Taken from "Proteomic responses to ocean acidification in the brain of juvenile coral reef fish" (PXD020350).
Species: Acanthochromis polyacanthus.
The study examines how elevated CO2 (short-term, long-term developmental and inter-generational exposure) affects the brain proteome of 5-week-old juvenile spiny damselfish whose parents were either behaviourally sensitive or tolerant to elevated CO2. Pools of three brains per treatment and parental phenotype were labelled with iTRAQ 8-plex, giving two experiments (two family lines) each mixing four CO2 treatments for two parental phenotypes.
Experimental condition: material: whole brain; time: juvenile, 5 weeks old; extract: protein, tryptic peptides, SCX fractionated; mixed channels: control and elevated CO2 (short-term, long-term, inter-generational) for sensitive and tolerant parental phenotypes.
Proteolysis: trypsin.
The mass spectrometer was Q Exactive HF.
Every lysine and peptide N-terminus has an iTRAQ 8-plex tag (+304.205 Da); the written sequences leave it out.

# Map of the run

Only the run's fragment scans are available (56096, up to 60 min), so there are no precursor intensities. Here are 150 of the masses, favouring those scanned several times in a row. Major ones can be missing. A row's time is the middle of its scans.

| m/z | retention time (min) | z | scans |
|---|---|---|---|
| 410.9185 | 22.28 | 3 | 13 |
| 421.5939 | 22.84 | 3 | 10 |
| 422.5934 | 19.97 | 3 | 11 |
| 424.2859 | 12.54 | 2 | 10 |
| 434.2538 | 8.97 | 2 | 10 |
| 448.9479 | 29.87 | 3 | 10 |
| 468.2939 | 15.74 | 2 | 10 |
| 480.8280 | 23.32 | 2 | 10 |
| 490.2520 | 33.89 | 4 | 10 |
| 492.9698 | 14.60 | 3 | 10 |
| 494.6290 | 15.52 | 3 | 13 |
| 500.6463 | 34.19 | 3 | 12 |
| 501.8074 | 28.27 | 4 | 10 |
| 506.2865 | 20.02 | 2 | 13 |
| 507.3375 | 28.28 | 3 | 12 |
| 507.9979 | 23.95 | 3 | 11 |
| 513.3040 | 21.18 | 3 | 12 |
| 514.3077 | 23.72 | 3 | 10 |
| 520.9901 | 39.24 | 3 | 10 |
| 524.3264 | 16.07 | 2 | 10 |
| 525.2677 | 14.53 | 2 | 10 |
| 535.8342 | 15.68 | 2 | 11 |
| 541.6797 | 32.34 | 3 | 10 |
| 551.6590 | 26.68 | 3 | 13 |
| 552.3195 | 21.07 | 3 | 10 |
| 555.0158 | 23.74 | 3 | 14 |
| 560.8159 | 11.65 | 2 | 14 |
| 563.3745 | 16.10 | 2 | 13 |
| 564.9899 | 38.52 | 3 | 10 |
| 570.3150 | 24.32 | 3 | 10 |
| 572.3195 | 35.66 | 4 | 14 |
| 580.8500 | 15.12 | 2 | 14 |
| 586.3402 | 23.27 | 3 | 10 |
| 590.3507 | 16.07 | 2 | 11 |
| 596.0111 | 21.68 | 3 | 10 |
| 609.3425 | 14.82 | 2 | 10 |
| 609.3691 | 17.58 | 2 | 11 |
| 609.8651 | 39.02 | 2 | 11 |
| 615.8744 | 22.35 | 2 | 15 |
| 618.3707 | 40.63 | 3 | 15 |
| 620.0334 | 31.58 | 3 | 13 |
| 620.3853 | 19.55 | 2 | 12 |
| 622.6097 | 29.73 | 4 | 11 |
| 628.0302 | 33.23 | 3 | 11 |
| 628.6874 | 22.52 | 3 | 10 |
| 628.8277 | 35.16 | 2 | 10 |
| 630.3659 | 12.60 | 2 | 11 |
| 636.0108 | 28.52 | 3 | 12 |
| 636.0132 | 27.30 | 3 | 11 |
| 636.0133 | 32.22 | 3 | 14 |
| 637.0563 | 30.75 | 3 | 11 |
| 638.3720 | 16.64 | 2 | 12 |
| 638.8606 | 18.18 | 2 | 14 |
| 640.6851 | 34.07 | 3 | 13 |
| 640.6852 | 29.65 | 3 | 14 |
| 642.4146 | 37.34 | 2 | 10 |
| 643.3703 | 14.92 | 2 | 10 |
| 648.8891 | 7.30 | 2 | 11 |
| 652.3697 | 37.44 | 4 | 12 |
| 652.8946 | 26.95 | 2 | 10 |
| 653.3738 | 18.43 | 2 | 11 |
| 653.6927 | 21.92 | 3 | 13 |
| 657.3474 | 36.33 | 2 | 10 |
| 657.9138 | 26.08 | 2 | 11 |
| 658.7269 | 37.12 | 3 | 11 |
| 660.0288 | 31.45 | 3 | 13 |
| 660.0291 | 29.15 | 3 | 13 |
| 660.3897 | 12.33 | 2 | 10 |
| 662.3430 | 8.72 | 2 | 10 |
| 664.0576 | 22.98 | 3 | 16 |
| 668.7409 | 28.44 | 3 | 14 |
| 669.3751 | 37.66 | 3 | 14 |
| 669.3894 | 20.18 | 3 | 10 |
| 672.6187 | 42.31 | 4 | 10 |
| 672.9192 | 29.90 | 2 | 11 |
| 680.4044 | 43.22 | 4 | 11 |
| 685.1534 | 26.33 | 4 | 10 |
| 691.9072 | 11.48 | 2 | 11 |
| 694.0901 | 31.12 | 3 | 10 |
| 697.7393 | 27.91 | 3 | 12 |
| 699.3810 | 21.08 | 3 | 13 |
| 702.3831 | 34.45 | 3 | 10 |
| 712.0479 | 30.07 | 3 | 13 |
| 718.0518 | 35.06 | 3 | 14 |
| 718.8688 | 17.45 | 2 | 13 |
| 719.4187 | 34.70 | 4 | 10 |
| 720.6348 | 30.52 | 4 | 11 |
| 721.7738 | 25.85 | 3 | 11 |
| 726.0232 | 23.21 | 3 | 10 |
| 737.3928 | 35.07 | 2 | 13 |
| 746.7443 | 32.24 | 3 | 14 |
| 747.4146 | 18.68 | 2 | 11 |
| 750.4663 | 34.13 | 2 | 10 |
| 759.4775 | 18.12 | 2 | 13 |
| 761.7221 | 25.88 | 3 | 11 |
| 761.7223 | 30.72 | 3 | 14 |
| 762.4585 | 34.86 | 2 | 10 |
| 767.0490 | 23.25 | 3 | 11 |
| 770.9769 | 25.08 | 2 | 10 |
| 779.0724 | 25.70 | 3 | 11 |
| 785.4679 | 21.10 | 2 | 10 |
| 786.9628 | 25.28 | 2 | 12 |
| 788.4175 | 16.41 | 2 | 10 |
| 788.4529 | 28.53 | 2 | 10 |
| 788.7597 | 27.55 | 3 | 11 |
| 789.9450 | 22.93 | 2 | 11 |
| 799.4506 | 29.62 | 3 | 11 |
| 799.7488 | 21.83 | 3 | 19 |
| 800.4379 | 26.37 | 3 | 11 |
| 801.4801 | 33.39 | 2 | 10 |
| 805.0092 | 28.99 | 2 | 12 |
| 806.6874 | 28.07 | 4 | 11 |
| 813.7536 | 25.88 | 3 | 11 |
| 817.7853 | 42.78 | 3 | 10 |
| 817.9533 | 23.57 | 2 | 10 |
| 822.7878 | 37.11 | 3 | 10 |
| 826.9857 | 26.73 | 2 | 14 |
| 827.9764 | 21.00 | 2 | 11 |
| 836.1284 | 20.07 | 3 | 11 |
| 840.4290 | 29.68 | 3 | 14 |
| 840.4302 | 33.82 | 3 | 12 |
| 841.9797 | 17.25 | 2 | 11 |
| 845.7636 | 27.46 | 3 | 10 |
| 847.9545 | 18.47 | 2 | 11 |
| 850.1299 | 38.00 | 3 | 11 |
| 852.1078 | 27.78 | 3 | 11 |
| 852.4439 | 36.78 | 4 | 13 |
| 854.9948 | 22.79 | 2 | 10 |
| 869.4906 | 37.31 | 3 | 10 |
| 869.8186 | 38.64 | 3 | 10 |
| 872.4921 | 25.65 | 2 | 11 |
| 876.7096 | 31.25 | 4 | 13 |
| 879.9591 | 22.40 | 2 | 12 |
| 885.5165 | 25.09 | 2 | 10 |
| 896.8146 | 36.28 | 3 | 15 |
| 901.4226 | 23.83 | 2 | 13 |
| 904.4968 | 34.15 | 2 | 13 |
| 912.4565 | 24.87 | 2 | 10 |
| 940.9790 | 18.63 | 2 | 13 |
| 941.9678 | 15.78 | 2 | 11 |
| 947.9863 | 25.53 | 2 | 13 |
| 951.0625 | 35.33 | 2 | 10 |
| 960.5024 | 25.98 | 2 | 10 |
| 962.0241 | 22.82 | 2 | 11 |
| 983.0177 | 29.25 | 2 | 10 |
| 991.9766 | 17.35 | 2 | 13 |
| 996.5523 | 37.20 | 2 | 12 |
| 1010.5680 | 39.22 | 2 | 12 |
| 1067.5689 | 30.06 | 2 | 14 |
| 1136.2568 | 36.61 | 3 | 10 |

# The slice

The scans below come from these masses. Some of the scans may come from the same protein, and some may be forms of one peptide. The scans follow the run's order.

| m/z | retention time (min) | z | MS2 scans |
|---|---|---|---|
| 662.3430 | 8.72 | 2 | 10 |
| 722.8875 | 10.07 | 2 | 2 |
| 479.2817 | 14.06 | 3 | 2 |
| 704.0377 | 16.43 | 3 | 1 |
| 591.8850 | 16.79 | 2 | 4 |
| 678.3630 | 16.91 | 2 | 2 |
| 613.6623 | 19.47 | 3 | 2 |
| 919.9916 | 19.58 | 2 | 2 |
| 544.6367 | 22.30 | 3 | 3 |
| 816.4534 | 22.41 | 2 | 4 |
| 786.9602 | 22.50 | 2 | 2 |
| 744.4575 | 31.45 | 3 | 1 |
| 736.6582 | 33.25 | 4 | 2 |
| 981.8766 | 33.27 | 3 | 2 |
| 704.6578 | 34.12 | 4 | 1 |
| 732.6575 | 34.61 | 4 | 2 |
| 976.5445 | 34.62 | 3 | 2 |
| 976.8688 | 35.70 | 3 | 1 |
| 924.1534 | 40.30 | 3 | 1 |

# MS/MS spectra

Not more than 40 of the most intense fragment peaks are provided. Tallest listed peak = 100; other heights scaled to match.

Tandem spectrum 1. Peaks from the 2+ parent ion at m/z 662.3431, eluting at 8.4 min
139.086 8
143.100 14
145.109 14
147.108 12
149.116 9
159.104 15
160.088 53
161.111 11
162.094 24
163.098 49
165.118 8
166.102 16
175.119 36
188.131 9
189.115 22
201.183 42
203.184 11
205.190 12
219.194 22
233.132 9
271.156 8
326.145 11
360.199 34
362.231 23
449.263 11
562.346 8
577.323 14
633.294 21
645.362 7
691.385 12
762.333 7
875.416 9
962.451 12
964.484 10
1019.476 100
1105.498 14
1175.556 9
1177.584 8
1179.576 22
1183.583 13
Sequence: GSLESGEGQR
Confidence: 99%
Competing matches: none found
Annotated peaks:
139.086 8 unknown
143.100 14 unknown
145.109 14 unknown
147.108 12 unknown
149.116 9 unknown
159.104 15 unknown
160.088 53 unknown
161.111 11 unknown
162.094 24 unknown
163.098 49 unknown
165.118 8 unknown
166.102 16 unknown
175.119 36 y1
188.131 9 unknown
189.115 22 unknown
201.183 42 unknown
203.184 11 unknown
205.190 12 unknown
219.194 22 unknown
233.132 9 unknown
271.156 8 unknown
326.145 11 unknown
360.199 34 y3
362.231 23 b1
449.263 11 b2
562.346 8 b3
577.323 14 unknown
633.294 21 y6
645.362 7 unknown
691.385 12 b4
762.333 7 y7
875.416 9 y8
962.451 12 y9
964.484 10 b7
1019.476 100 unknown
1105.498 14 unknown
1175.556 9 unknown
1177.584 8 unknown
1179.576 22 unknown
1183.583 13 unknown

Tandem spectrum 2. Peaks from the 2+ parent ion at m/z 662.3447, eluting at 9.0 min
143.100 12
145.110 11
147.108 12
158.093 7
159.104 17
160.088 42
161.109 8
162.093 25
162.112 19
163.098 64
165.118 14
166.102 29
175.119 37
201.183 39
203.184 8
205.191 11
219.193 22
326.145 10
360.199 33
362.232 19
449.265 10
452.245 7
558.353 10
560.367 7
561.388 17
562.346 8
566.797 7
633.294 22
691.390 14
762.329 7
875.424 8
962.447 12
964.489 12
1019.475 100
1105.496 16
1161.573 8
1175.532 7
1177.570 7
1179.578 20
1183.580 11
Same precursor as scan 1. Shared peaks include that scan's b4, b7, y1, y3, y6, y7, y8 and y9.
Sequence: GSLESGEGQR
Confidence: 99%
Competing matches: none found
Annotated peaks:
143.100 12 unknown
145.110 11 unknown
147.108 12 unknown
158.093 7 y1-17
159.104 17 unknown
160.088 42 unknown
161.109 8 unknown
162.093 25 unknown
162.112 19 unknown
163.098 64 unknown
165.118 14 unknown
166.102 29 unknown
175.119 37 y1
201.183 39 unknown
203.184 8 unknown
205.191 11 unknown
219.193 22 unknown
326.145 10 unknown
360.199 33 y3
362.232 19 b1
449.265 10 b2
452.245 7 unknown
558.353 10 unknown
560.367 7 unknown
561.388 17 unknown
562.346 8 b3
566.797 7 unknown
633.294 22 y6
691.390 14 b4
762.329 7 y7
875.424 8 y8
962.447 12 y9
964.489 12 b7
1019.475 100 unknown
1105.496 16 unknown
1161.573 8 unknown
1175.532 7 unknown
1177.570 7 unknown
1179.578 20 unknown
1183.580 11 unknown

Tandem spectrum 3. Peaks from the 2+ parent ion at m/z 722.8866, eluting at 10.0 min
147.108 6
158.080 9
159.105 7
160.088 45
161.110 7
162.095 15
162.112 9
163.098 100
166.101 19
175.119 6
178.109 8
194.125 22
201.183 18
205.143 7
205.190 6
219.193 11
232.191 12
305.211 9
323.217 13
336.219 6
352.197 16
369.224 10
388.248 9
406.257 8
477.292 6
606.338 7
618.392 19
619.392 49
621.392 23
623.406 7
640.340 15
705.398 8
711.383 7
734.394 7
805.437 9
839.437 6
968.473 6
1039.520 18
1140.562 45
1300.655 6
Sequence: TAEQAPSSPPR
Confidence: 99%
Competing matches: none found
Annotated peaks:
147.108 6 unknown
158.080 9 unknown
159.105 7 unknown
160.088 45 unknown
161.110 7 unknown
162.095 15 unknown
162.112 9 unknown
163.098 100 unknown
166.101 19 unknown
175.119 6 y1
178.109 8 unknown
194.125 22 unknown
201.183 18 unknown
205.143 7 unknown
205.190 6 unknown
219.193 11 unknown
232.191 12 unknown
305.211 9 cleaved tag
323.217 13 unknown
336.219 6 unknown
352.197 16 y3-17
369.224 10 y3
388.248 9 unknown
406.257 8 b1
477.292 6 b2
606.338 7 b3
618.392 19 unknown
619.392 49 unknown
621.392 23 unknown
623.406 7 unknown
640.340 15 y6
705.398 8 unknown
711.383 7 y7
734.394 7 b4
805.437 9 b5
839.437 6 y8
968.473 6 y9
1039.520 18 y10
1140.562 45 unknown
1300.655 6 unknown

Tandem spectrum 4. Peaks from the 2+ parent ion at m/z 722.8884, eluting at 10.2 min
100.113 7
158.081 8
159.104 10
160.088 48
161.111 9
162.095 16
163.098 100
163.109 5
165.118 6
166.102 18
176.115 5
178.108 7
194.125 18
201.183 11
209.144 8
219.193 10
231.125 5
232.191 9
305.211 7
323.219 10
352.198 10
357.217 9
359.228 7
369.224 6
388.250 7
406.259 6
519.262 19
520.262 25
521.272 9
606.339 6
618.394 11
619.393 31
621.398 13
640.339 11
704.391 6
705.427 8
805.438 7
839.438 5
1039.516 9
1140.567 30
The same precursor as scan 3 and at about the same time. Shared peaks include that scan's b1, b3, b5, y3, y6, y8 and y10.
Sequence: TAEQAPSSPPR
Confidence: 90%
Competing matches: none found
Annotated peaks:
100.113 7 unknown
158.081 8 unknown
159.104 10 unknown
160.088 48 unknown
161.111 9 unknown
162.095 16 unknown
163.098 100 unknown
163.109 5 unknown
165.118 6 unknown
166.102 18 unknown
176.115 5 unknown
178.108 7 unknown
194.125 18 unknown
201.183 11 unknown
209.144 8 unknown
219.193 10 unknown
231.125 5 unknown
232.191 9 unknown
305.211 7 cleaved tag
323.219 10 unknown
352.198 10 y3-17
357.217 9 unknown
359.228 7 unknown
369.224 6 y3
388.250 7 unknown
406.259 6 b1
519.262 19 unknown
520.262 25 y10^2
521.272 9 unknown
606.339 6 b3
618.394 11 unknown
619.393 31 unknown
621.398 13 unknown
640.339 11 y6
704.391 6 unknown
705.427 8 unknown
805.438 7 b5
839.438 5 y8
1039.516 9 y10
1140.567 30 unknown

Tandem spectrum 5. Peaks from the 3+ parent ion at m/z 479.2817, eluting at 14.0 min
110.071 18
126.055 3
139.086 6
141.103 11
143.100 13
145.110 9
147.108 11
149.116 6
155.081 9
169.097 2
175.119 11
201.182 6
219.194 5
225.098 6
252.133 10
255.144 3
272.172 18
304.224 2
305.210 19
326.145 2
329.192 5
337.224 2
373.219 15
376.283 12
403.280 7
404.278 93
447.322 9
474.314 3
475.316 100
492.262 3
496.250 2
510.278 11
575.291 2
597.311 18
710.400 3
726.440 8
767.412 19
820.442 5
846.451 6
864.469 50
Sequence: VAPPGLSHTPR
Confidence: 99%
Competing matches: none found
Annotated peaks:
110.071 18 immonium H
126.055 3 unknown
139.086 6 unknown
141.103 11 int AP-28
143.100 13 unknown
145.110 9 unknown
147.108 11 unknown
149.116 6 unknown
155.081 9 int PG
169.097 2 int AP
175.119 11 y1
201.182 6 unknown
219.194 5 unknown
225.098 6 int SH
252.133 10 int PPG
255.144 3 y2-17
272.172 18 y2
304.224 2 unknown
305.210 19 cleaved tag
326.145 2 int SHT
329.192 5 unknown
337.224 2 unknown
373.219 15 y3
376.283 12 a1
403.280 7 unknown
404.278 93 b1
447.322 9 a2
474.314 3 unknown
475.316 100 b2
492.262 3 y4-18
496.250 2 unknown
510.278 11 y4
575.291 2 unknown
597.311 18 y5
710.400 3 y6
726.440 8 b5
767.412 19 y7
820.442 5 unknown
846.451 6 y8-18
864.469 50 y8

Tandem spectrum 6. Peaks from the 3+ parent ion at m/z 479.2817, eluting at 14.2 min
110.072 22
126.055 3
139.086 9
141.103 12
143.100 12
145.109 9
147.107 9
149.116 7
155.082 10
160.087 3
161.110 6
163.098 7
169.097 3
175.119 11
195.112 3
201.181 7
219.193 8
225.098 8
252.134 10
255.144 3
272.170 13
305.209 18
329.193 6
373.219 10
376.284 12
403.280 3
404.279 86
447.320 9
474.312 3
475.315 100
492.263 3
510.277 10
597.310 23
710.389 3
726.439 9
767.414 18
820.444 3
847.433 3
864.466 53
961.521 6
The same precursor as scan 5 and at about the same time. The peaks in common include that scan's y1, y2, y3, y4, y5, y6, y7 and y8.
Sequence: VAPPGLSHTPR
Confidence: 99%
Competing matches: none found
Annotated peaks:
110.072 22 immonium H
126.055 3 unknown
139.086 9 unknown
141.103 12 int AP-28
143.100 12 unknown
145.109 9 unknown
147.107 9 unknown
149.116 7 unknown
155.082 10 int PG
160.087 3 unknown
161.110 6 unknown
163.098 7 unknown
169.097 3 int AP
175.119 11 y1
195.112 3 int PP
201.181 7 unknown
219.193 8 unknown
225.098 8 int SH
252.134 10 int PPG
255.144 3 y2-17
272.170 13 y2
305.209 18 unknown
329.193 6 unknown
373.219 10 y3
376.284 12 a1
403.280 3 unknown
404.279 86 b1
447.320 9 a2
474.312 3 unknown
475.315 100 b2
492.263 3 y4-18
510.277 10 y4
597.310 23 y5
710.389 3 y6
726.439 9 b5
767.414 18 y7
820.444 3 unknown
847.433 3 y8-17
864.466 53 y8
961.521 6 y9

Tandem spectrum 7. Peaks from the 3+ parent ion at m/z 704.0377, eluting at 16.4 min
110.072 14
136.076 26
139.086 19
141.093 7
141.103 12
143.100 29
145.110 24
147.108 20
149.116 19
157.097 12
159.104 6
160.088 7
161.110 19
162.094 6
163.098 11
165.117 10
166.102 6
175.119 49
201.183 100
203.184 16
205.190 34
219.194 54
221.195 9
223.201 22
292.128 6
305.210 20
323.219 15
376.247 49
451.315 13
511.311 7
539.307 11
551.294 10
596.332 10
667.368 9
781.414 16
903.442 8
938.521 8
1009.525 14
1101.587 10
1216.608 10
Sequence: AYGANIDYSEKDR
Confidence: 99%
Competing matches: none found
Annotated peaks:
110.072 14 unknown
136.076 26 immonium Y
139.086 19 unknown
141.093 7 unknown
141.103 12 unknown
143.100 29 unknown
145.110 24 unknown
147.108 20 unknown
149.116 19 unknown
157.097 12 unknown
159.104 6 unknown
160.088 7 unknown
161.110 19 unknown
162.094 6 unknown
163.098 11 unknown
165.117 10 unknown
166.102 6 unknown
175.119 49 y1
201.183 100 unknown
203.184 16 unknown
205.190 34 unknown
219.194 54 unknown
221.195 9 unknown
223.201 22 unknown
292.128 6 int YGA
305.210 20 cleaved tag
323.219 15 unknown
376.247 49 b1
451.315 13 unknown
511.311 7 a2
539.307 11 b2
551.294 10 y6^2
596.332 10 b3
667.368 9 b4
781.414 16 b5
903.442 8 unknown
938.521 8 y5
1009.525 14 b7
1101.587 10 y6
1216.608 10 y7

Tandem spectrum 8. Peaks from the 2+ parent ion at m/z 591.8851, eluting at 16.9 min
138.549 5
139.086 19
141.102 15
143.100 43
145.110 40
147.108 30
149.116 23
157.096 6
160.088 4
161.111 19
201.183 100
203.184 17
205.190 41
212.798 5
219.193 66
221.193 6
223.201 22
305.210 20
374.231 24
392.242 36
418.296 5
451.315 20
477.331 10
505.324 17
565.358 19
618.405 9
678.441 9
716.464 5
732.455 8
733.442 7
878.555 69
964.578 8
Sequence: no peptide assigned

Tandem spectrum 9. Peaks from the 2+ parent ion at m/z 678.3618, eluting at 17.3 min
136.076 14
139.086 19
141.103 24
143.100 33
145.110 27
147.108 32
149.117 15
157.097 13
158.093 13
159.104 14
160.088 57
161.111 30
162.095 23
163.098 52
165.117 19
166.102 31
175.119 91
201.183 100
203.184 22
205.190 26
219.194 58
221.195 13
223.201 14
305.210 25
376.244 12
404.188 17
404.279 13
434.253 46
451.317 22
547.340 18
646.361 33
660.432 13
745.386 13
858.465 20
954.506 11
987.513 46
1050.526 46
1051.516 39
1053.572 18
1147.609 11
Sequence: SESFGGTPIR as its M+1 isotope
Confidence: 45%
Competing matches: ELLTTM(+15.99)GDR (10%)
Annotated peaks under the best match:
136.076 14 unknown
139.086 19 unknown
141.103 24 unknown
143.100 33 unknown
145.110 27 unknown
147.108 32 unknown
149.117 15 unknown
157.097 13 unknown
158.093 13 y1-17
159.104 14 unknown
160.088 57 unknown
161.111 30 unknown
162.095 23 unknown
163.098 52 unknown
165.117 19 unknown
166.102 31 unknown
175.119 91 y1
201.183 100 unknown
203.184 22 unknown
205.190 26 unknown
219.194 58 unknown
221.195 13 unknown
223.201 14 unknown
305.210 25 cleaved tag
376.244 12 unknown
404.188 17 unknown
404.279 13 unknown
434.253 46 unknown
451.317 22 unknown
547.340 18 unknown
646.361 33 unknown
660.432 13 unknown
745.386 13 unknown
858.465 20 unknown
954.506 11 unknown
987.513 46 unknown
1050.526 46 unknown
1051.516 39 unknown
1053.572 18 unknown
1147.609 11 unknown

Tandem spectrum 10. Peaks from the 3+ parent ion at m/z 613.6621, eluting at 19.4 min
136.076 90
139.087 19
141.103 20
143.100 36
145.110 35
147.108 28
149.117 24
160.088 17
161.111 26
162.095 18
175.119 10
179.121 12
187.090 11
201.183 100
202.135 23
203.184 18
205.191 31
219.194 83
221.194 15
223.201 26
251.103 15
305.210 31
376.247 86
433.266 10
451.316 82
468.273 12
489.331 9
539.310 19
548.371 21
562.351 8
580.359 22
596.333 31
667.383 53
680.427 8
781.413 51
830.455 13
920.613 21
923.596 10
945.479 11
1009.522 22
Compared with scan 7, this peptide measures about 271.13 Da lighter. The peaks in common include scan 7's b1, b2, b3, b5 and b7. Shifted by that mass: scan 7's y6 to 830.455 (y4 here), y7 to 945.479 (y5 here).
Sequence: AYGANIDYSEK
Confidence: 99%
Competing matches: none found
Annotated peaks:
136.076 90 immonium Y
139.087 19 unknown
141.103 20 unknown
143.100 36 unknown
145.110 35 unknown
147.108 28 unknown
149.117 24 unknown
160.088 17 unknown
161.111 26 unknown
162.095 18 unknown
175.119 10 unknown
179.121 12 unknown
187.090 11 unknown
201.183 100 unknown
202.135 23 unknown
203.184 18 unknown
205.191 31 unknown
219.194 83 unknown
221.194 15 unknown
223.201 26 unknown
251.103 15 int YS
305.210 31 cleaved tag
376.247 86 b1
433.266 10 unknown
451.316 82 y1
468.273 12 unknown
489.331 9 unknown
539.310 19 b2
548.371 21 unknown
562.351 8 y2-18
580.359 22 y2
596.333 31 b3
667.383 53 unknown
680.427 8 unknown
781.413 51 b5
830.455 13 y4
920.613 21 unknown
923.596 10 unknown
945.479 11 y5
1009.522 22 b7

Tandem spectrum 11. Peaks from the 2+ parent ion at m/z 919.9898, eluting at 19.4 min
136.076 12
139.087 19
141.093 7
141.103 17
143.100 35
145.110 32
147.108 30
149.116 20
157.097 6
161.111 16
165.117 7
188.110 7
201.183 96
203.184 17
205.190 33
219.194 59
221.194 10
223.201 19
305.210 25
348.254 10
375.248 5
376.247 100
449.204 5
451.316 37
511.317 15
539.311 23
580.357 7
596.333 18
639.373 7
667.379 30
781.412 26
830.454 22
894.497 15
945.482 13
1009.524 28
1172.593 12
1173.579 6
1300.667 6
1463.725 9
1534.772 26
The same neutral mass as scan 10, at another charge and at about the same time. The peaks in common include scan 10's b2, b3, b5, b7, y1, y2, y4 and y5.
Sequence: AYGANIDYSEK
Confidence: 99%
Competing matches: none found
Annotated peaks:
136.076 12 immonium Y
139.087 19 unknown
141.093 7 unknown
141.103 17 unknown
143.100 35 unknown
145.110 32 unknown
147.108 30 unknown
149.116 20 unknown
157.097 6 unknown
161.111 16 unknown
165.117 7 unknown
188.110 7 unknown
201.183 96 unknown
203.184 17 unknown
205.190 33 unknown
219.194 59 unknown
221.194 10 unknown
223.201 19 unknown
305.210 25 cleaved tag
348.254 10 a1
375.248 5 unknown
376.247 100 b1
449.204 5 unknown
451.316 37 y1
511.317 15 a2
539.311 23 b2
580.357 7 y2
596.333 18 b3
639.373 7 unknown
667.379 30 unknown
781.412 26 b5
830.454 22 y4
894.497 15 b6
945.482 13 y5
1009.524 28 b7
1172.593 12 b8
1173.579 6 unknown
1300.667 6 y9
1463.725 9 y10
1534.772 26 unknown

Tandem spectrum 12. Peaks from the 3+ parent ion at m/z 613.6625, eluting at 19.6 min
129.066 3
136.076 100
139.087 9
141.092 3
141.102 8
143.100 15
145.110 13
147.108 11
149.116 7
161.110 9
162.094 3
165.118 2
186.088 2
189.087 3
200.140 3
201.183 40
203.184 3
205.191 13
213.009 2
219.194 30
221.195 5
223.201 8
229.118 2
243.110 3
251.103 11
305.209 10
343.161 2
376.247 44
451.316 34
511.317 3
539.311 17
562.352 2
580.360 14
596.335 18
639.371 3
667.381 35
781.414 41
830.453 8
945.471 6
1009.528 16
Same neutral mass as scan 11, at another charge and at about the same time. The peaks in common include scan 11's b2, b3, b5, b7, y1, y2, y4 and y5.
Sequence: AYGANIDYSEK
Confidence: 99%
Competing matches: none found
Annotated peaks:
129.066 3 int GA
136.076 100 immonium Y
139.087 9 unknown
141.092 3 unknown
141.102 8 unknown
143.100 15 unknown
145.110 13 unknown
147.108 11 unknown
149.116 7 unknown
161.110 9 unknown
162.094 3 unknown
165.118 2 unknown
186.088 2 int AN
189.087 3 unknown
200.140 3 unknown
201.183 40 unknown
203.184 3 unknown
205.191 13 unknown
213.009 2 unknown
219.194 30 unknown
221.195 5 unknown
223.201 8 unknown
229.118 2 int ID
243.110 3 int GAN
251.103 11 int YS
305.209 10 cleaved tag
343.161 2 int NID
376.247 44 b1
451.316 34 y1
511.317 3 a2
539.311 17 b2
562.352 2 y2-18
580.360 14 y2
596.335 18 b3
639.371 3 a4
667.381 35 b4
781.414 41 b5
830.453 8 y4
945.471 6 y5
1009.528 16 b7

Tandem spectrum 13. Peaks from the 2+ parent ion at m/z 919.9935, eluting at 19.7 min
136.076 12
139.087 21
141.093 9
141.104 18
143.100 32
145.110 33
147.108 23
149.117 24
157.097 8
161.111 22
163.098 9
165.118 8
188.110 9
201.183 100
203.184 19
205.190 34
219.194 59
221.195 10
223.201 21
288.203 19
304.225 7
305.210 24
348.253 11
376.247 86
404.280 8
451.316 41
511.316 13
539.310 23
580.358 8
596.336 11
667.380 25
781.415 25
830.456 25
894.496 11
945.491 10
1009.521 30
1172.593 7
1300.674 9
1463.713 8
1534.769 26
Same neutral mass as scan 12, at another charge and at about the same time. Shared peaks include that scan's b3, b4, b5, b7, y1, y2, y4 and y5.
Sequence: AYGANIDYSEK
Confidence: 99%
Competing matches: none found
Annotated peaks:
136.076 12 immonium Y
139.087 21 unknown
141.093 9 unknown
141.104 18 unknown
143.100 32 unknown
145.110 33 unknown
147.108 23 unknown
149.117 24 unknown
157.097 8 unknown
161.111 22 unknown
163.098 9 unknown
165.118 8 unknown
188.110 9 unknown
201.183 100 unknown
203.184 19 unknown
205.190 34 unknown
219.194 59 unknown
221.195 10 unknown
223.201 21 unknown
288.203 19 unknown
304.225 7 unknown
305.210 24 cleaved tag
348.253 11 a1
376.247 86 b1
404.280 8 unknown
451.316 41 y1
511.316 13 a2
539.310 23 b2
580.358 8 y2
596.336 11 b3
667.380 25 b4
781.415 25 b5
830.456 25 y4
894.496 11 b6
945.491 10 y5
1009.521 30 b7
1172.593 7 b8
1300.674 9 y9
1463.713 8 y10
1534.769 26 unknown

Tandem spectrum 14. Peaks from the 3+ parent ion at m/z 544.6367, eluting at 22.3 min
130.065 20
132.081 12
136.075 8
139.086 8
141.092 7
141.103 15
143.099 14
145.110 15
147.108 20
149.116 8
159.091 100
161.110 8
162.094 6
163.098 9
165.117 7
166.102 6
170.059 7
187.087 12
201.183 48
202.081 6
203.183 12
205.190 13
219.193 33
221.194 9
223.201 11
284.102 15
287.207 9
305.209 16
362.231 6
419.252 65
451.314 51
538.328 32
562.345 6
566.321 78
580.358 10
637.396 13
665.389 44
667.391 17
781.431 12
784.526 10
Sequence: NFVWNSEK
Confidence: 99%
Competing matches: none found
Annotated peaks:
130.065 20 unknown
132.081 12 unknown
136.075 8 unknown
139.086 8 unknown
141.092 7 unknown
141.103 15 unknown
143.099 14 unknown
145.110 15 unknown
147.108 20 unknown
149.116 8 unknown
159.091 100 immonium W
161.110 8 unknown
162.094 6 unknown
163.098 9 unknown
165.117 7 unknown
166.102 6 unknown
170.059 7 unknown
187.087 12 unknown
201.183 48 unknown
202.081 6 int NS
203.183 12 unknown
205.190 13 unknown
219.193 33 unknown
221.194 9 unknown
223.201 11 unknown
284.102 15 unknown
287.207 9 unknown
305.209 16 cleaved tag
362.231 6 unknown
419.252 65 b1
451.314 51 y1
538.328 32 a2
562.345 6 y2-18
566.321 78 b2
580.358 10 y2
637.396 13 a3
665.389 44 b3
667.391 17 y3
781.431 12 y4
784.526 10 unknown

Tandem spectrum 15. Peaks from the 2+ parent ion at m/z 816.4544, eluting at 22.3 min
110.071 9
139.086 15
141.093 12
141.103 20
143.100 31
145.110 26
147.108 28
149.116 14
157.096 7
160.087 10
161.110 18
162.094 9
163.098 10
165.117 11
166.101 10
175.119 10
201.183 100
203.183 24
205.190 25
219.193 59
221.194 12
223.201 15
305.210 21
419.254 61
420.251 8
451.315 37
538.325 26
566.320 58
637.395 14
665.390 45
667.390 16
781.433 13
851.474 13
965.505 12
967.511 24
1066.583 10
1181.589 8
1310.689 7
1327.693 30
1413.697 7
Same neutral mass as scan 14, in a different charge state and at about the same time. The peaks in common include scan 14's b1, b2, b3, y1, y3 and y4.
Sequence: NFVWNSEK
Confidence: 99%
Competing matches: none found
Annotated peaks:
110.071 9 unknown
139.086 15 unknown
141.093 12 unknown
141.103 20 unknown
143.100 31 unknown
145.110 26 unknown
147.108 28 unknown
149.116 14 unknown
157.096 7 unknown
160.087 10 unknown
161.110 18 unknown
162.094 9 unknown
163.098 10 unknown
165.117 11 unknown
166.101 10 unknown
175.119 10 unknown
201.183 100 unknown
203.183 24 unknown
205.190 25 unknown
219.193 59 unknown
221.194 12 unknown
223.201 15 unknown
305.210 21 cleaved tag
419.254 61 b1
420.251 8 unknown
451.315 37 y1
538.325 26 a2
566.320 58 b2
637.395 14 a3
665.390 45 b3
667.390 16 y3
781.433 13 y4
851.474 13 b4
965.505 12 b5
967.511 24 y5
1066.583 10 y6
1181.589 8 b7
1310.689 7 unknown
1327.693 30 unknown
1413.697 7 unknown

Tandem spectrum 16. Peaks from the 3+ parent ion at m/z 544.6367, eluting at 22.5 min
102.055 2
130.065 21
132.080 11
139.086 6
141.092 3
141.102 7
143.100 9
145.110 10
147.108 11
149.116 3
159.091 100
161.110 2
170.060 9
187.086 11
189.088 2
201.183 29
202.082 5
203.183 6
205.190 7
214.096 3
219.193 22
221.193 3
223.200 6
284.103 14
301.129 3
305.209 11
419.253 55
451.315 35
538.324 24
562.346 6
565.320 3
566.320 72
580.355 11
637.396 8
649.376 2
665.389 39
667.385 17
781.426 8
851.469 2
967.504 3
Same precursor as scan 14 and at about the same time. Recurring here: scan 14's b1, b2, b3, y1, y2, y3 and y4.
Sequence: NFVWNSEK
Confidence: 99%
Competing matches: none found
Annotated peaks:
102.055 2 immonium E
130.065 21 unknown
132.080 11 unknown
139.086 6 unknown
141.092 3 unknown
141.102 7 unknown
143.100 9 unknown
145.110 10 unknown
147.108 11 unknown
149.116 3 unknown
159.091 100 immonium W
161.110 2 unknown
170.060 9 unknown
187.086 11 unknown
189.088 2 unknown
201.183 29 unknown
202.082 5 int NS
203.183 6 unknown
205.190 7 unknown
214.096 3 unknown
219.193 22 unknown
221.193 3 unknown
223.200 6 unknown
284.103 14 unknown
301.129 3 int WN
305.209 11 cleaved tag
419.253 55 b1
451.315 35 y1
538.324 24 a2
562.346 6 y2-18
565.320 3 unknown
566.320 72 b2
580.355 11 y2
637.396 8 a3
649.376 2 y3-18
665.389 39 b3
667.385 17 y3
781.426 8 y4
851.469 2 b4
967.504 3 y5

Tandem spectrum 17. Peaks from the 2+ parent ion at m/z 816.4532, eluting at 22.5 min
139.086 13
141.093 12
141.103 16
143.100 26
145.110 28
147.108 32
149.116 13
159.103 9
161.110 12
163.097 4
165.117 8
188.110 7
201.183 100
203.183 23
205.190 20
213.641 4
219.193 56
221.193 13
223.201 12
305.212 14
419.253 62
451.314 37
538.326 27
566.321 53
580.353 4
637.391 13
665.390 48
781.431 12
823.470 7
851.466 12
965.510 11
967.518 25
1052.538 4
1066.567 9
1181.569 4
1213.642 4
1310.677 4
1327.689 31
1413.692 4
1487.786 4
Same precursor as scan 15 and at about the same time. Recurring here: that scan's b3, b4, b5, b7, y1, y4, y5 and y6.
Sequence: NFVWNSEK
Confidence: 99%
Competing matches: none found
Annotated peaks:
139.086 13 unknown
141.093 12 unknown
141.103 16 unknown
143.100 26 unknown
145.110 28 unknown
147.108 32 unknown
149.116 13 unknown
159.103 9 unknown
161.110 12 unknown
163.097 4 unknown
165.117 8 unknown
188.110 7 unknown
201.183 100 unknown
203.183 23 unknown
205.190 20 unknown
213.641 4 unknown
219.193 56 unknown
221.193 13 unknown
223.201 12 unknown
305.212 14 cleaved tag
419.253 62 b1
451.314 37 y1
538.326 27 a2
566.321 53 b2
580.353 4 y2
637.391 13 a3
665.390 48 b3
781.431 12 y4
823.470 7 a4
851.466 12 b4
965.510 11 b5
967.518 25 y5
1052.538 4 b6
1066.567 9 y6
1181.569 4 b7
1213.642 4 y7
1310.677 4 unknown
1327.689 31 unknown
1413.692 4 unknown
1487.786 4 unknown

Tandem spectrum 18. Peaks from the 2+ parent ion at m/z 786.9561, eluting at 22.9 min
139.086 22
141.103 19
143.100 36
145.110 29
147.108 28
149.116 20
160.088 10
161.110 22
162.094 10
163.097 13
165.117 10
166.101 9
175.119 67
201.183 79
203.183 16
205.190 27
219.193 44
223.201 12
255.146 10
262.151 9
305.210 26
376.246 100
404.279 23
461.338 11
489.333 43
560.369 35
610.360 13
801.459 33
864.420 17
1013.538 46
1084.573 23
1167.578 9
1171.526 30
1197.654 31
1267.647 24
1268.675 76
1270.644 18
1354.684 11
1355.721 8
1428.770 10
Sequence: ALAPDLAQSNIR
Confidence: 90%
Competing matches: none found
Annotated peaks:
139.086 22 unknown
141.103 19 unknown
143.100 36 unknown
145.110 29 unknown
147.108 28 unknown
149.116 20 unknown
160.088 10 unknown
161.110 22 unknown
162.094 10 unknown
163.097 13 unknown
165.117 10 unknown
166.101 9 unknown
175.119 67 y1
201.183 79 unknown
203.183 16 unknown
205.190 27 unknown
219.193 44 unknown
223.201 12 unknown
255.146 10 unknown
262.151 9 unknown
305.210 26 cleaved tag
376.246 100 b1
404.279 23 unknown
461.338 11 a2
489.333 43 b2
560.369 35 b3
610.360 13 unknown
801.459 33 y7
864.420 17 unknown
1013.538 46 y9
1084.573 23 y10
1167.578 9 unknown
1171.526 30 unknown
1197.654 31 y11
1267.647 24 unknown
1268.675 76 b10-17
1270.644 18 unknown
1354.684 11 unknown
1355.721 8 unknown
1428.770 10 unknown

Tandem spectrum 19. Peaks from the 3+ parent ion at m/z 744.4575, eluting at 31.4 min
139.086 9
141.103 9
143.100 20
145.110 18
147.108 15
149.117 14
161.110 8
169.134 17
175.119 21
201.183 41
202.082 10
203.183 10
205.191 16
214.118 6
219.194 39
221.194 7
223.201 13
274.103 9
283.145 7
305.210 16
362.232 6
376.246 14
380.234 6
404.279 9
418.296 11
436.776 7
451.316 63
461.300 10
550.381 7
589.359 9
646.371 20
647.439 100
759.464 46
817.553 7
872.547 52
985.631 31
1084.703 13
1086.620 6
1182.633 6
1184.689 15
Sequence: GVQGIIIVNSEGIPVK
Confidence: 99%
Competing matches: none found
Annotated peaks:
139.086 9 unknown
141.103 9 unknown
143.100 20 unknown
145.110 18 unknown
147.108 15 unknown
149.117 14 unknown
161.110 8 unknown
169.134 17 unknown
175.119 21 unknown
201.183 41 unknown
202.082 10 int NS
203.183 10 unknown
205.191 16 unknown
214.118 6 int VN
219.194 39 unknown
221.194 7 unknown
223.201 13 unknown
274.103 9 int SEG
283.145 7 unknown
305.210 16 cleaved tag
362.232 6 b1
376.246 14 unknown
380.234 6 unknown
404.279 9 unknown
418.296 11 unknown
436.776 7 unknown
451.316 63 y1
461.300 10 b2
550.381 7 y2
589.359 9 b3
646.371 20 unknown
647.439 100 y3
759.464 46 b5
817.553 7 unknown
872.547 52 b6
985.631 31 b7
1084.703 13 b8
1086.620 6 unknown
1182.633 6 unknown
1184.689 15 unknown

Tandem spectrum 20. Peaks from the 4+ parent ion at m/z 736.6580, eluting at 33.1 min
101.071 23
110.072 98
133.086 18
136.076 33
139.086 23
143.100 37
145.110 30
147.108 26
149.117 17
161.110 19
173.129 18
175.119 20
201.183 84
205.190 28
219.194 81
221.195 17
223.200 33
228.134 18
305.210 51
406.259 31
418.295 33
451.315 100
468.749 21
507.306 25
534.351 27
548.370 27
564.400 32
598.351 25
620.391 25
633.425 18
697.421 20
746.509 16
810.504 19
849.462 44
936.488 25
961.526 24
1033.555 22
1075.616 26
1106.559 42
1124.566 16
Sequence: TTLDNSSTVQYAGLIHQLVM(+15.99)K
Confidence: 99%
Competing matches: none found
Annotated peaks:
101.071 23 immonium Q
110.072 98 immonium H
133.086 18 unknown
136.076 33 immonium Y
139.086 23 unknown
143.100 37 unknown
145.110 30 unknown
147.108 26 unknown
149.117 17 unknown
161.110 19 unknown
173.129 18 unknown
175.119 20 unknown
201.183 84 unknown
205.190 28 unknown
219.194 81 unknown
221.195 17 unknown
223.200 33 unknown
228.134 18 int VQ
305.210 51 cleaved tag
406.259 31 b1
418.295 33 unknown
451.315 100 y1
468.749 21 unknown
507.306 25 b2
534.351 27 y2-64
548.370 27 unknown
564.400 32 unknown
598.351 25 y2
620.391 25 b3
633.425 18 y3-64
697.421 20 y3
746.509 16 y4-64
810.504 19 y4
849.462 44 b5
936.488 25 b6
961.526 24 unknown
1033.555 22 unknown
1075.616 26 y6
1106.559 42 b8-18
1124.566 16 b8

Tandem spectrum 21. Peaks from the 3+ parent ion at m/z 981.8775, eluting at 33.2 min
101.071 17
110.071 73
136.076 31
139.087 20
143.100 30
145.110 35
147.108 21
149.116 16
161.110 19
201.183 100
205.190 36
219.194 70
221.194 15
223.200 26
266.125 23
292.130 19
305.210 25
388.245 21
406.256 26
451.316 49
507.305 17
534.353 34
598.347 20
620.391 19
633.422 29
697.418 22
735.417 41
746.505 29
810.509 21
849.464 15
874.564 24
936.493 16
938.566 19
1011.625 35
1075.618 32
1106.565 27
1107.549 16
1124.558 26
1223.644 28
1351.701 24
Same neutral mass as scan 20, in a different charge state and at about the same time. Shared peaks include scan 20's b5, b6, b8, y1, y2, y3, y4 and y6.
Sequence: TTLDNSSTVQYAGLIHQLVM(+15.99)K
Confidence: 99%
Competing matches: none found
Annotated peaks:
101.071 17 immonium Q
110.071 73 immonium H
136.076 31 immonium Y
139.087 20 unknown
143.100 30 unknown
145.110 35 unknown
147.108 21 unknown
149.116 16 unknown
161.110 19 unknown
201.183 100 unknown
205.190 36 unknown
219.194 70 unknown
221.194 15 unknown
223.200 26 unknown
266.125 23 int HQ
292.130 19 int QY
305.210 25 cleaved tag
388.245 21 unknown
406.256 26 b1
451.316 49 y1
507.305 17 b2
534.353 34 y2-64
598.347 20 y2
620.391 19 b3
633.422 29 y3-64
697.418 22 y3
735.417 41 b4
746.505 29 y4-64
810.509 21 y4
849.464 15 b5
874.564 24 y5-64
936.493 16 b6
938.566 19 y5
1011.625 35 y6-64
1075.618 32 y6
1106.565 27 b8-18
1107.549 16 b8-17
1124.558 26 b8
1223.644 28 b9
1351.701 24 b10

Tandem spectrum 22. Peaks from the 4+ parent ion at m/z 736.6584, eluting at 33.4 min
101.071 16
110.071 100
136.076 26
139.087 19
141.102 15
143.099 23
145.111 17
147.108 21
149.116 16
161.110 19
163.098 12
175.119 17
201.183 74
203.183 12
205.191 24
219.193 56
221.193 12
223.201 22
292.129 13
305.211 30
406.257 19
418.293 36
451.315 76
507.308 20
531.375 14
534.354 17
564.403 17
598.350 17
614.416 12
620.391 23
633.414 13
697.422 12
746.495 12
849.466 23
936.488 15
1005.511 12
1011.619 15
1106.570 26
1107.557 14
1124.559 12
Same precursor as scan 20 and at about the same time. Recurring here: scan 20's b2, b3, b5, b6, b8, y1, y2 and y3.
Sequence: TTLDNSSTVQYAGLIHQLVM(+15.99)K
Confidence: 90%
Competing matches: none found
Annotated peaks:
101.071 16 immonium Q
110.071 100 immonium H
136.076 26 immonium Y
139.087 19 unknown
141.102 15 unknown
143.099 23 unknown
145.111 17 unknown
147.108 21 unknown
149.116 16 unknown
161.110 19 unknown
163.098 12 unknown
175.119 17 unknown
201.183 74 unknown
203.183 12 unknown
205.191 24 unknown
219.193 56 unknown
221.193 12 unknown
223.201 22 unknown
292.129 13 int QY
305.211 30 cleaved tag
406.257 19 b1
418.293 36 unknown
451.315 76 y1
507.308 20 b2
531.375 14 unknown
534.354 17 y2-64
564.403 17 unknown
598.350 17 y2
614.416 12 unknown
620.391 23 b3
633.414 13 unknown
697.422 12 y3
746.495 12 unknown
849.466 23 b5
936.488 15 b6
1005.511 12 b7-18
1011.619 15 y6-64
1106.570 26 b8-18
1107.557 14 b8-17
1124.559 12 b8

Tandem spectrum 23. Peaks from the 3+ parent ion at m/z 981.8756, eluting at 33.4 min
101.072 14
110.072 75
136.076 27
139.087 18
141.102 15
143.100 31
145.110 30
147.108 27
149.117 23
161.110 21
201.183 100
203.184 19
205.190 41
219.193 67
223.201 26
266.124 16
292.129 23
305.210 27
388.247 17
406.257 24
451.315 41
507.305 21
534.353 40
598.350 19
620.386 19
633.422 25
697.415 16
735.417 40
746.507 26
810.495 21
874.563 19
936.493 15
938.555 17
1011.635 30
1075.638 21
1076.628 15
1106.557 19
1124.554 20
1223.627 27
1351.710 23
The same neutral mass as scan 22, in a different charge state and at about the same time. Recurring here: scan 22's b1, b2, b3, b6, b8, y1, y2 and y3.
Sequence: TTLDNSSTVQYAGLIHQLVM(+15.99)K
Confidence: 99%
Competing matches: none found
Annotated peaks:
101.072 14 immonium Q
110.072 75 immonium H
136.076 27 immonium Y
139.087 18 unknown
141.102 15 unknown
143.100 31 unknown
145.110 30 unknown
147.108 27 unknown
149.117 23 unknown
161.110 21 unknown
201.183 100 unknown
203.184 19 unknown
205.190 41 unknown
219.193 67 unknown
223.201 26 unknown
266.124 16 unknown
292.129 23 int YAG
305.210 27 cleaved tag
388.247 17 unknown
406.257 24 b1
451.315 41 y1
507.305 21 b2
534.353 40 y2-64
598.350 19 y2
620.386 19 b3
633.422 25 y3-64
697.415 16 y3
735.417 40 b4
746.507 26 y4-64
810.495 21 y4
874.563 19 y5-64
936.493 15 b6
938.555 17 y5
1011.635 30 unknown
1075.638 21 y6
1076.628 15 unknown
1106.557 19 b8-18
1124.554 20 b8
1223.627 27 b9
1351.710 23 b10

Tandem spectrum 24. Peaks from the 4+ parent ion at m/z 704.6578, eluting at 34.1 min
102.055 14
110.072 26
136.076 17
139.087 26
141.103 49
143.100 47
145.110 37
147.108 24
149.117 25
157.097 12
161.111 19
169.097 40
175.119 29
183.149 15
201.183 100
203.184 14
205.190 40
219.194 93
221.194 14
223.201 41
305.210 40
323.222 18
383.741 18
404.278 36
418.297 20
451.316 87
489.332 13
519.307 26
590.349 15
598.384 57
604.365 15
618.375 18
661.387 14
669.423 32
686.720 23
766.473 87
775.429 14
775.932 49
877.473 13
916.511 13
Sequence: VDAANKLDDPLAAFPAFK
Confidence: 99%
Competing matches: none found
Annotated peaks:
102.055 14 unknown
110.072 26 unknown
136.076 17 unknown
139.087 26 unknown
141.103 49 unknown
143.100 47 unknown
145.110 37 unknown
147.108 24 unknown
149.117 25 unknown
157.097 12 unknown
161.111 19 unknown
169.097 40 unknown
175.119 29 unknown
183.149 15 unknown
201.183 100 unknown
203.184 14 unknown
205.190 40 unknown
219.194 93 unknown
221.194 14 unknown
223.201 41 unknown
305.210 40 cleaved tag
323.222 18 unknown
383.741 18 y4^2
404.278 36 b1
418.297 20 unknown
451.316 87 y1
489.332 13 unknown
519.307 26 b2
590.349 15 b3
598.384 57 y2
604.365 15 b6^2
618.375 18 unknown
661.387 14 b4
669.423 32 y3
686.720 23 unknown
766.473 87 y4
775.429 14 b5
775.932 49 b9^2
877.473 13 unknown
916.511 13 b12^2

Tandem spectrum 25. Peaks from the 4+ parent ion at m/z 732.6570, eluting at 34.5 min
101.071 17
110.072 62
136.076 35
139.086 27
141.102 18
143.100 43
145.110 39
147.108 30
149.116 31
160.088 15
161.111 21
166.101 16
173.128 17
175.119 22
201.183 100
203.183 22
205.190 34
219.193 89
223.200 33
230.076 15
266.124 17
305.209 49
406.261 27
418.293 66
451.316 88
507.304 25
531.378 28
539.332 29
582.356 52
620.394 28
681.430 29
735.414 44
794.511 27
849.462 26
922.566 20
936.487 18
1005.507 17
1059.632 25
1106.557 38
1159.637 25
Compared with scan 20, this peptide measures about 16.00 Da lighter. Recurring here: that scan's b1, b2, b3, b5, b6 and y1. Shifted by that mass: scan 20's y2 to 582.356, y3 to 681.430, y4 to 794.511, y6 to 1059.632.
Sequence: TTLDNSSTVQYAGLIHQLVMK
Confidence: 99%
Competing matches: none found
Annotated peaks:
101.071 17 immonium Q
110.072 62 immonium H
136.076 35 immonium Y
139.086 27 unknown
141.102 18 unknown
143.100 43 unknown
145.110 39 unknown
147.108 30 unknown
149.116 31 unknown
160.088 15 unknown
161.111 21 unknown
166.101 16 unknown
173.128 17 unknown
175.119 22 unknown
201.183 100 unknown
203.183 22 unknown
205.190 34 unknown
219.193 89 unknown
223.200 33 unknown
230.076 15 int DN
266.124 17 int HQ
305.209 49 unknown
406.261 27 b1
418.293 66 unknown
451.316 88 y1
507.304 25 b2
531.378 28 unknown
539.332 29 unknown
582.356 52 y2
620.394 28 b3
681.430 29 y3
735.414 44 b4
794.511 27 y4
849.462 26 b5
922.566 20 y5
936.487 18 b6
1005.507 17 b7-18
1059.632 25 y6
1106.557 38 b8-18
1159.637 25 unknown

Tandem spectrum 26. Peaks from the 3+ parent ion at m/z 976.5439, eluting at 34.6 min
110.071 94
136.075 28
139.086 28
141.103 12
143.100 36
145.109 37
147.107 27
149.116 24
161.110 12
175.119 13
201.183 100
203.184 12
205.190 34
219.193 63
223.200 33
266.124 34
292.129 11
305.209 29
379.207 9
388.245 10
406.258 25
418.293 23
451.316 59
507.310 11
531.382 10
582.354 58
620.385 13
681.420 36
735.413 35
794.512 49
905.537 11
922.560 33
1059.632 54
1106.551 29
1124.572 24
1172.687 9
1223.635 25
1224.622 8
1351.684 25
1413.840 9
The same neutral mass as scan 25, at another charge and at about the same time. Recurring here: that scan's b3, b4, y1, y2, y3, y4, y5 and y6.
Sequence: TTLDNSSTVQYAGLIHQLVMK
Confidence: 99%
Competing matches: none found
Annotated peaks:
110.071 94 immonium H
136.075 28 immonium Y
139.086 28 unknown
141.103 12 unknown
143.100 36 unknown
145.109 37 unknown
147.107 27 unknown
149.116 24 unknown
161.110 12 unknown
175.119 13 unknown
201.183 100 unknown
203.184 12 unknown
205.190 34 unknown
219.193 63 unknown
223.200 33 unknown
266.124 34 int HQ
292.129 11 int QY
305.209 29 cleaved tag
379.207 9 int IHQ
388.245 10 unknown
406.258 25 b1
418.293 23 unknown
451.316 59 y1
507.310 11 b2
531.382 10 unknown
582.354 58 y2
620.385 13 b3
681.420 36 y3
735.413 35 b4
794.512 49 y4
905.537 11 y5-17
922.560 33 y5
1059.632 54 y6
1106.551 29 b8-18
1124.572 24 b8
1172.687 9 y7
1223.635 25 b9
1224.622 8 unknown
1351.684 25 b10
1413.840 9 y10

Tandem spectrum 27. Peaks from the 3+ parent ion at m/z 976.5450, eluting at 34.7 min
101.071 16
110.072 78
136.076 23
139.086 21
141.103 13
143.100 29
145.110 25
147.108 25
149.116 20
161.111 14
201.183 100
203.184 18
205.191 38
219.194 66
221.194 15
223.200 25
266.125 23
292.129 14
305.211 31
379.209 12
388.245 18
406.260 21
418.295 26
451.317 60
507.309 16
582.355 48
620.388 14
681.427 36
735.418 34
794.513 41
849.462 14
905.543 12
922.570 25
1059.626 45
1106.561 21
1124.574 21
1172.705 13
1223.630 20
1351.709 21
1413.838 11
The same precursor as scan 26 and at about the same time. Recurring here: that scan's y1, y2, y3, y4, y5, y6, y7 and y10.
Sequence: TTLDNSSTVQYAGLIHQLVMK
Confidence: 99%
Competing matches: none found
Annotated peaks:
101.071 16 immonium Q
110.072 78 immonium H
136.076 23 immonium Y
139.086 21 unknown
141.103 13 unknown
143.100 29 unknown
145.110 25 unknown
147.108 25 unknown
149.116 20 unknown
161.111 14 unknown
201.183 100 unknown
203.184 18 unknown
205.191 38 unknown
219.194 66 unknown
221.194 15 unknown
223.200 25 unknown
266.125 23 int HQ
292.129 14 int QY
305.211 31 cleaved tag
379.209 12 int IHQ
388.245 18 unknown
406.260 21 b1
418.295 26 unknown
451.317 60 y1
507.309 16 b2
582.355 48 y2
620.388 14 b3
681.427 36 y3
735.418 34 b4
794.513 41 y4
849.462 14 b5
905.543 12 y5-17
922.570 25 y5
1059.626 45 y6
1106.561 21 b8-18
1124.574 21 b8
1172.705 13 y7
1223.630 20 b9
1351.709 21 b10
1413.838 11 y10

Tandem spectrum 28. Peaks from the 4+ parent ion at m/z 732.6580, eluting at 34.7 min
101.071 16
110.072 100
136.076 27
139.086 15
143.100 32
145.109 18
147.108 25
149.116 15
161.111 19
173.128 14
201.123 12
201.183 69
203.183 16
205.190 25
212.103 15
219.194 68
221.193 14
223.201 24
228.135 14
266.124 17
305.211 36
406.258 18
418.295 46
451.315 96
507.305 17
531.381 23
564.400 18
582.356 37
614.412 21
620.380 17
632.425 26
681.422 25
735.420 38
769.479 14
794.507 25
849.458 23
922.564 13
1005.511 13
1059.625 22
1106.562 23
The same precursor as scan 25 and at about the same time. Shared peaks include that scan's b4, b5, y1, y2, y3, y4, y5 and y6.
Sequence: TTLDNSSTVQYAGLIHQLVMK
Confidence: 99%
Competing matches: none found
Annotated peaks:
101.071 16 immonium Q
110.072 100 immonium H
136.076 27 immonium Y
139.086 15 unknown
143.100 32 unknown
145.109 18 unknown
147.108 25 unknown
149.116 15 unknown
161.111 19 unknown
173.128 14 int TV-28
201.123 12 int TV
201.183 69 unknown
203.183 16 unknown
205.190 25 unknown
212.103 15 unknown
219.194 68 unknown
221.193 14 unknown
223.201 24 unknown
228.135 14 int VQ
266.124 17 int HQ
305.211 36 cleaved tag
406.258 18 b1
418.295 46 unknown
451.315 96 y1
507.305 17 b2
531.381 23 unknown
564.400 18 unknown
582.356 37 y2
614.412 21 unknown
620.380 17 unknown
632.425 26 unknown
681.422 25 y3
735.420 38 b4
769.479 14 unknown
794.507 25 y4
849.458 23 b5
922.564 13 y5
1005.511 13 b7-18
1059.625 22 y6
1106.562 23 b8-18

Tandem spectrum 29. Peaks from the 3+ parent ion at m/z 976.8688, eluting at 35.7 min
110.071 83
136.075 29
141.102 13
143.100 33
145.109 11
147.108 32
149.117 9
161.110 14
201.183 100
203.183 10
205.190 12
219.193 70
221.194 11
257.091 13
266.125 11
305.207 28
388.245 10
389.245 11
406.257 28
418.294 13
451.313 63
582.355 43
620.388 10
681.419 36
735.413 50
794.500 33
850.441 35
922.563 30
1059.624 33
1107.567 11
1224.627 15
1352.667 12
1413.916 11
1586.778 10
Against scan 27, this peptide measures about 0.97 Da heavier. The peaks in common include that scan's b3, b4, y1, y2, y3, y4, y5 and y6. Shifted by that mass: that scan's b5 to 850.441, b9 to 1224.627, b10 to 1352.667.
Sequence: TTLDN(+0.98)SSTVQYAGLIHQLVMK
Confidence: 98%
Competing matches: none found
Annotated peaks:
110.071 83 immonium H
136.075 29 immonium Y
141.102 13 unknown
143.100 33 unknown
145.109 11 unknown
147.108 32 unknown
149.117 9 unknown
161.110 14 unknown
201.183 100 unknown
203.183 10 unknown
205.190 12 unknown
219.193 70 unknown
221.194 11 unknown
257.091 13 unknown
266.125 11 int HQ
305.207 28 unknown
388.245 10 unknown
389.245 11 y4-17^2
406.257 28 b1
418.294 13 unknown
451.313 63 y1
582.355 43 y2
620.388 10 b3
681.419 36 y3
735.413 50 b4
794.500 33 y4
850.441 35 b5
922.563 30 y5
1059.624 33 y6
1107.567 11 unknown
1224.627 15 b9
1352.667 12 b10
1413.916 11 unknown
1586.778 10 b12

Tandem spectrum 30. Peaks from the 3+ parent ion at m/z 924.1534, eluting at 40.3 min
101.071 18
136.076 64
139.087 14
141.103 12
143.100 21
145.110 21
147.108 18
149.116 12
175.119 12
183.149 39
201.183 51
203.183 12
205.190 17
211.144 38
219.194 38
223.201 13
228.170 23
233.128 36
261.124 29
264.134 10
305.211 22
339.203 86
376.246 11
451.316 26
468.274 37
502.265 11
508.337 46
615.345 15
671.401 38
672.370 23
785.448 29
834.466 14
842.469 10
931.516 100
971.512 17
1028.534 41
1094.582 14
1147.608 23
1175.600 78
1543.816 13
Sequence: YFGIGEGFPLQYYPYYGK
Confidence: 99%
Competing matches: none found
Annotated peaks:
101.071 18 immonium Q
136.076 64 immonium Y
139.087 14 unknown
141.103 12 unknown
143.100 21 unknown
145.110 21 unknown
147.108 18 unknown
149.116 12 unknown
175.119 12 unknown
183.149 39 int PL-28
201.183 51 unknown
203.183 12 unknown
205.190 17 unknown
211.144 38 int PL
219.194 38 unknown
223.201 13 unknown
228.170 23 unknown
233.128 36 int YP-28
261.124 29 int YP
264.134 10 unknown
305.211 22 cleaved tag
339.203 86 int PLQ
376.246 11 unknown
451.316 26 y1
468.274 37 b1
502.265 11 int PLQY
508.337 46 y2
615.345 15 b2
671.401 38 y3
672.370 23 b3
785.448 29 b4
834.466 14 y4
842.469 10 b5
931.516 100 y5
971.512 17 b6
1028.534 41 b7
1094.582 14 y6
1147.608 23 a8
1175.600 78 b8
1543.816 13 unknown

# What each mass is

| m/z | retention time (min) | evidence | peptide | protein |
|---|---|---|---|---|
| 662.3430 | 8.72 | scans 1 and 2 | GSLESGEGQR | Sodium/potassium-transporting ATPase subunit beta (A0A3Q1G5Z4) |
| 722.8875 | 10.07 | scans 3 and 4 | TAEQAPSSPPR | Receptor-type tyrosine-protein phosphatase delta (A0A3Q1EBK7) |
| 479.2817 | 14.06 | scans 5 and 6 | VAPPGLSHTPR | Sodium/potassium-transporting ATPase subunit beta (A0A3Q1G5Z4) |
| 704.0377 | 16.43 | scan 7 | AYGANIDYSEKDR | Sodium/potassium-transporting ATPase subunit beta (A0A3Q1G5Z4) |
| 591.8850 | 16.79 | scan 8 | unlabelled | - |
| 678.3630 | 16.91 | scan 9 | SESFGGTPIR as its M+1 isotope (only a guess) | Receptor-type tyrosine-protein phosphatase delta (A0A3Q1EBK7), if the peptide is right |
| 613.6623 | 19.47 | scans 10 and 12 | AYGANIDYSEK | Sodium/potassium-transporting ATPase subunit beta (A0A3Q1G5Z4) |
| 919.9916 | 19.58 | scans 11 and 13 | AYGANIDYSEK | Sodium/potassium-transporting ATPase subunit beta (A0A3Q1G5Z4) |
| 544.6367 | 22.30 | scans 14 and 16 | NFVWNSEK | Sodium/potassium-transporting ATPase subunit beta (A0A3Q1G5Z4) |
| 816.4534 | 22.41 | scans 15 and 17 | NFVWNSEK | Sodium/potassium-transporting ATPase subunit beta (A0A3Q1G5Z4) |
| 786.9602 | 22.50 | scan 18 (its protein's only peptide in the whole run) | ALAPDLAQSNIR | Dehydrogenase/reductase (SDR family) member 4 (A0A3Q1FGI2) (rests on one peptide) |
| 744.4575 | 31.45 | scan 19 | GVQGIIIVNSEGIPVK | Dynein light chain roadblock (A0A3Q1EJ36) |
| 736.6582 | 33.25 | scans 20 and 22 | TTLDNSSTVQYAGLIHQLVM(+15.99)K | Dynein light chain roadblock (A0A3Q1EJ36) |
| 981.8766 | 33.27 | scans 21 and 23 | TTLDNSSTVQYAGLIHQLVM(+15.99)K | Dynein light chain roadblock (A0A3Q1EJ36) |
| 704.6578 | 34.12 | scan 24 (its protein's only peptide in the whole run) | VDAANKLDDPLAAFPAFK | N-alpha-acetyltransferase 40 (A0A3Q1FJ56) (rests on one peptide) |
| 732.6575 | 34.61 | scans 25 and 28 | TTLDNSSTVQYAGLIHQLVMK | Dynein light chain roadblock (A0A3Q1EJ36) |
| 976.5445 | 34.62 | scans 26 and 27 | TTLDNSSTVQYAGLIHQLVMK | Dynein light chain roadblock (A0A3Q1EJ36) |
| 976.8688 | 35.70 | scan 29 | TTLDN(+0.98)SSTVQYAGLIHQLVMK | Dynein light chain roadblock (A0A3Q1EJ36) |
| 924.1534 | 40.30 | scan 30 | YFGIGEGFPLQYYPYYGK | Sodium/potassium-transporting ATPase subunit beta (A0A3Q1G5Z4) |

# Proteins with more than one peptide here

- Scans 1, 2, 5, 6, 7, 10, 11, 12, 13, 14, 15, 16, 17 and 30: 6 peptides of Sodium/potassium-transporting ATPase subunit beta (A0A3Q1G5Z4). These scans cover residues 13-20, 71-81, 136-145, 229-246 and 276-288 of its 301 residues.
- Scans 19, 20, 21, 22, 23, 25, 26, 27, 28 and 29: 2 peptides of Dynein light chain roadblock (A0A3Q1EJ36). These scans cover residues 16-52 of its 96 residues.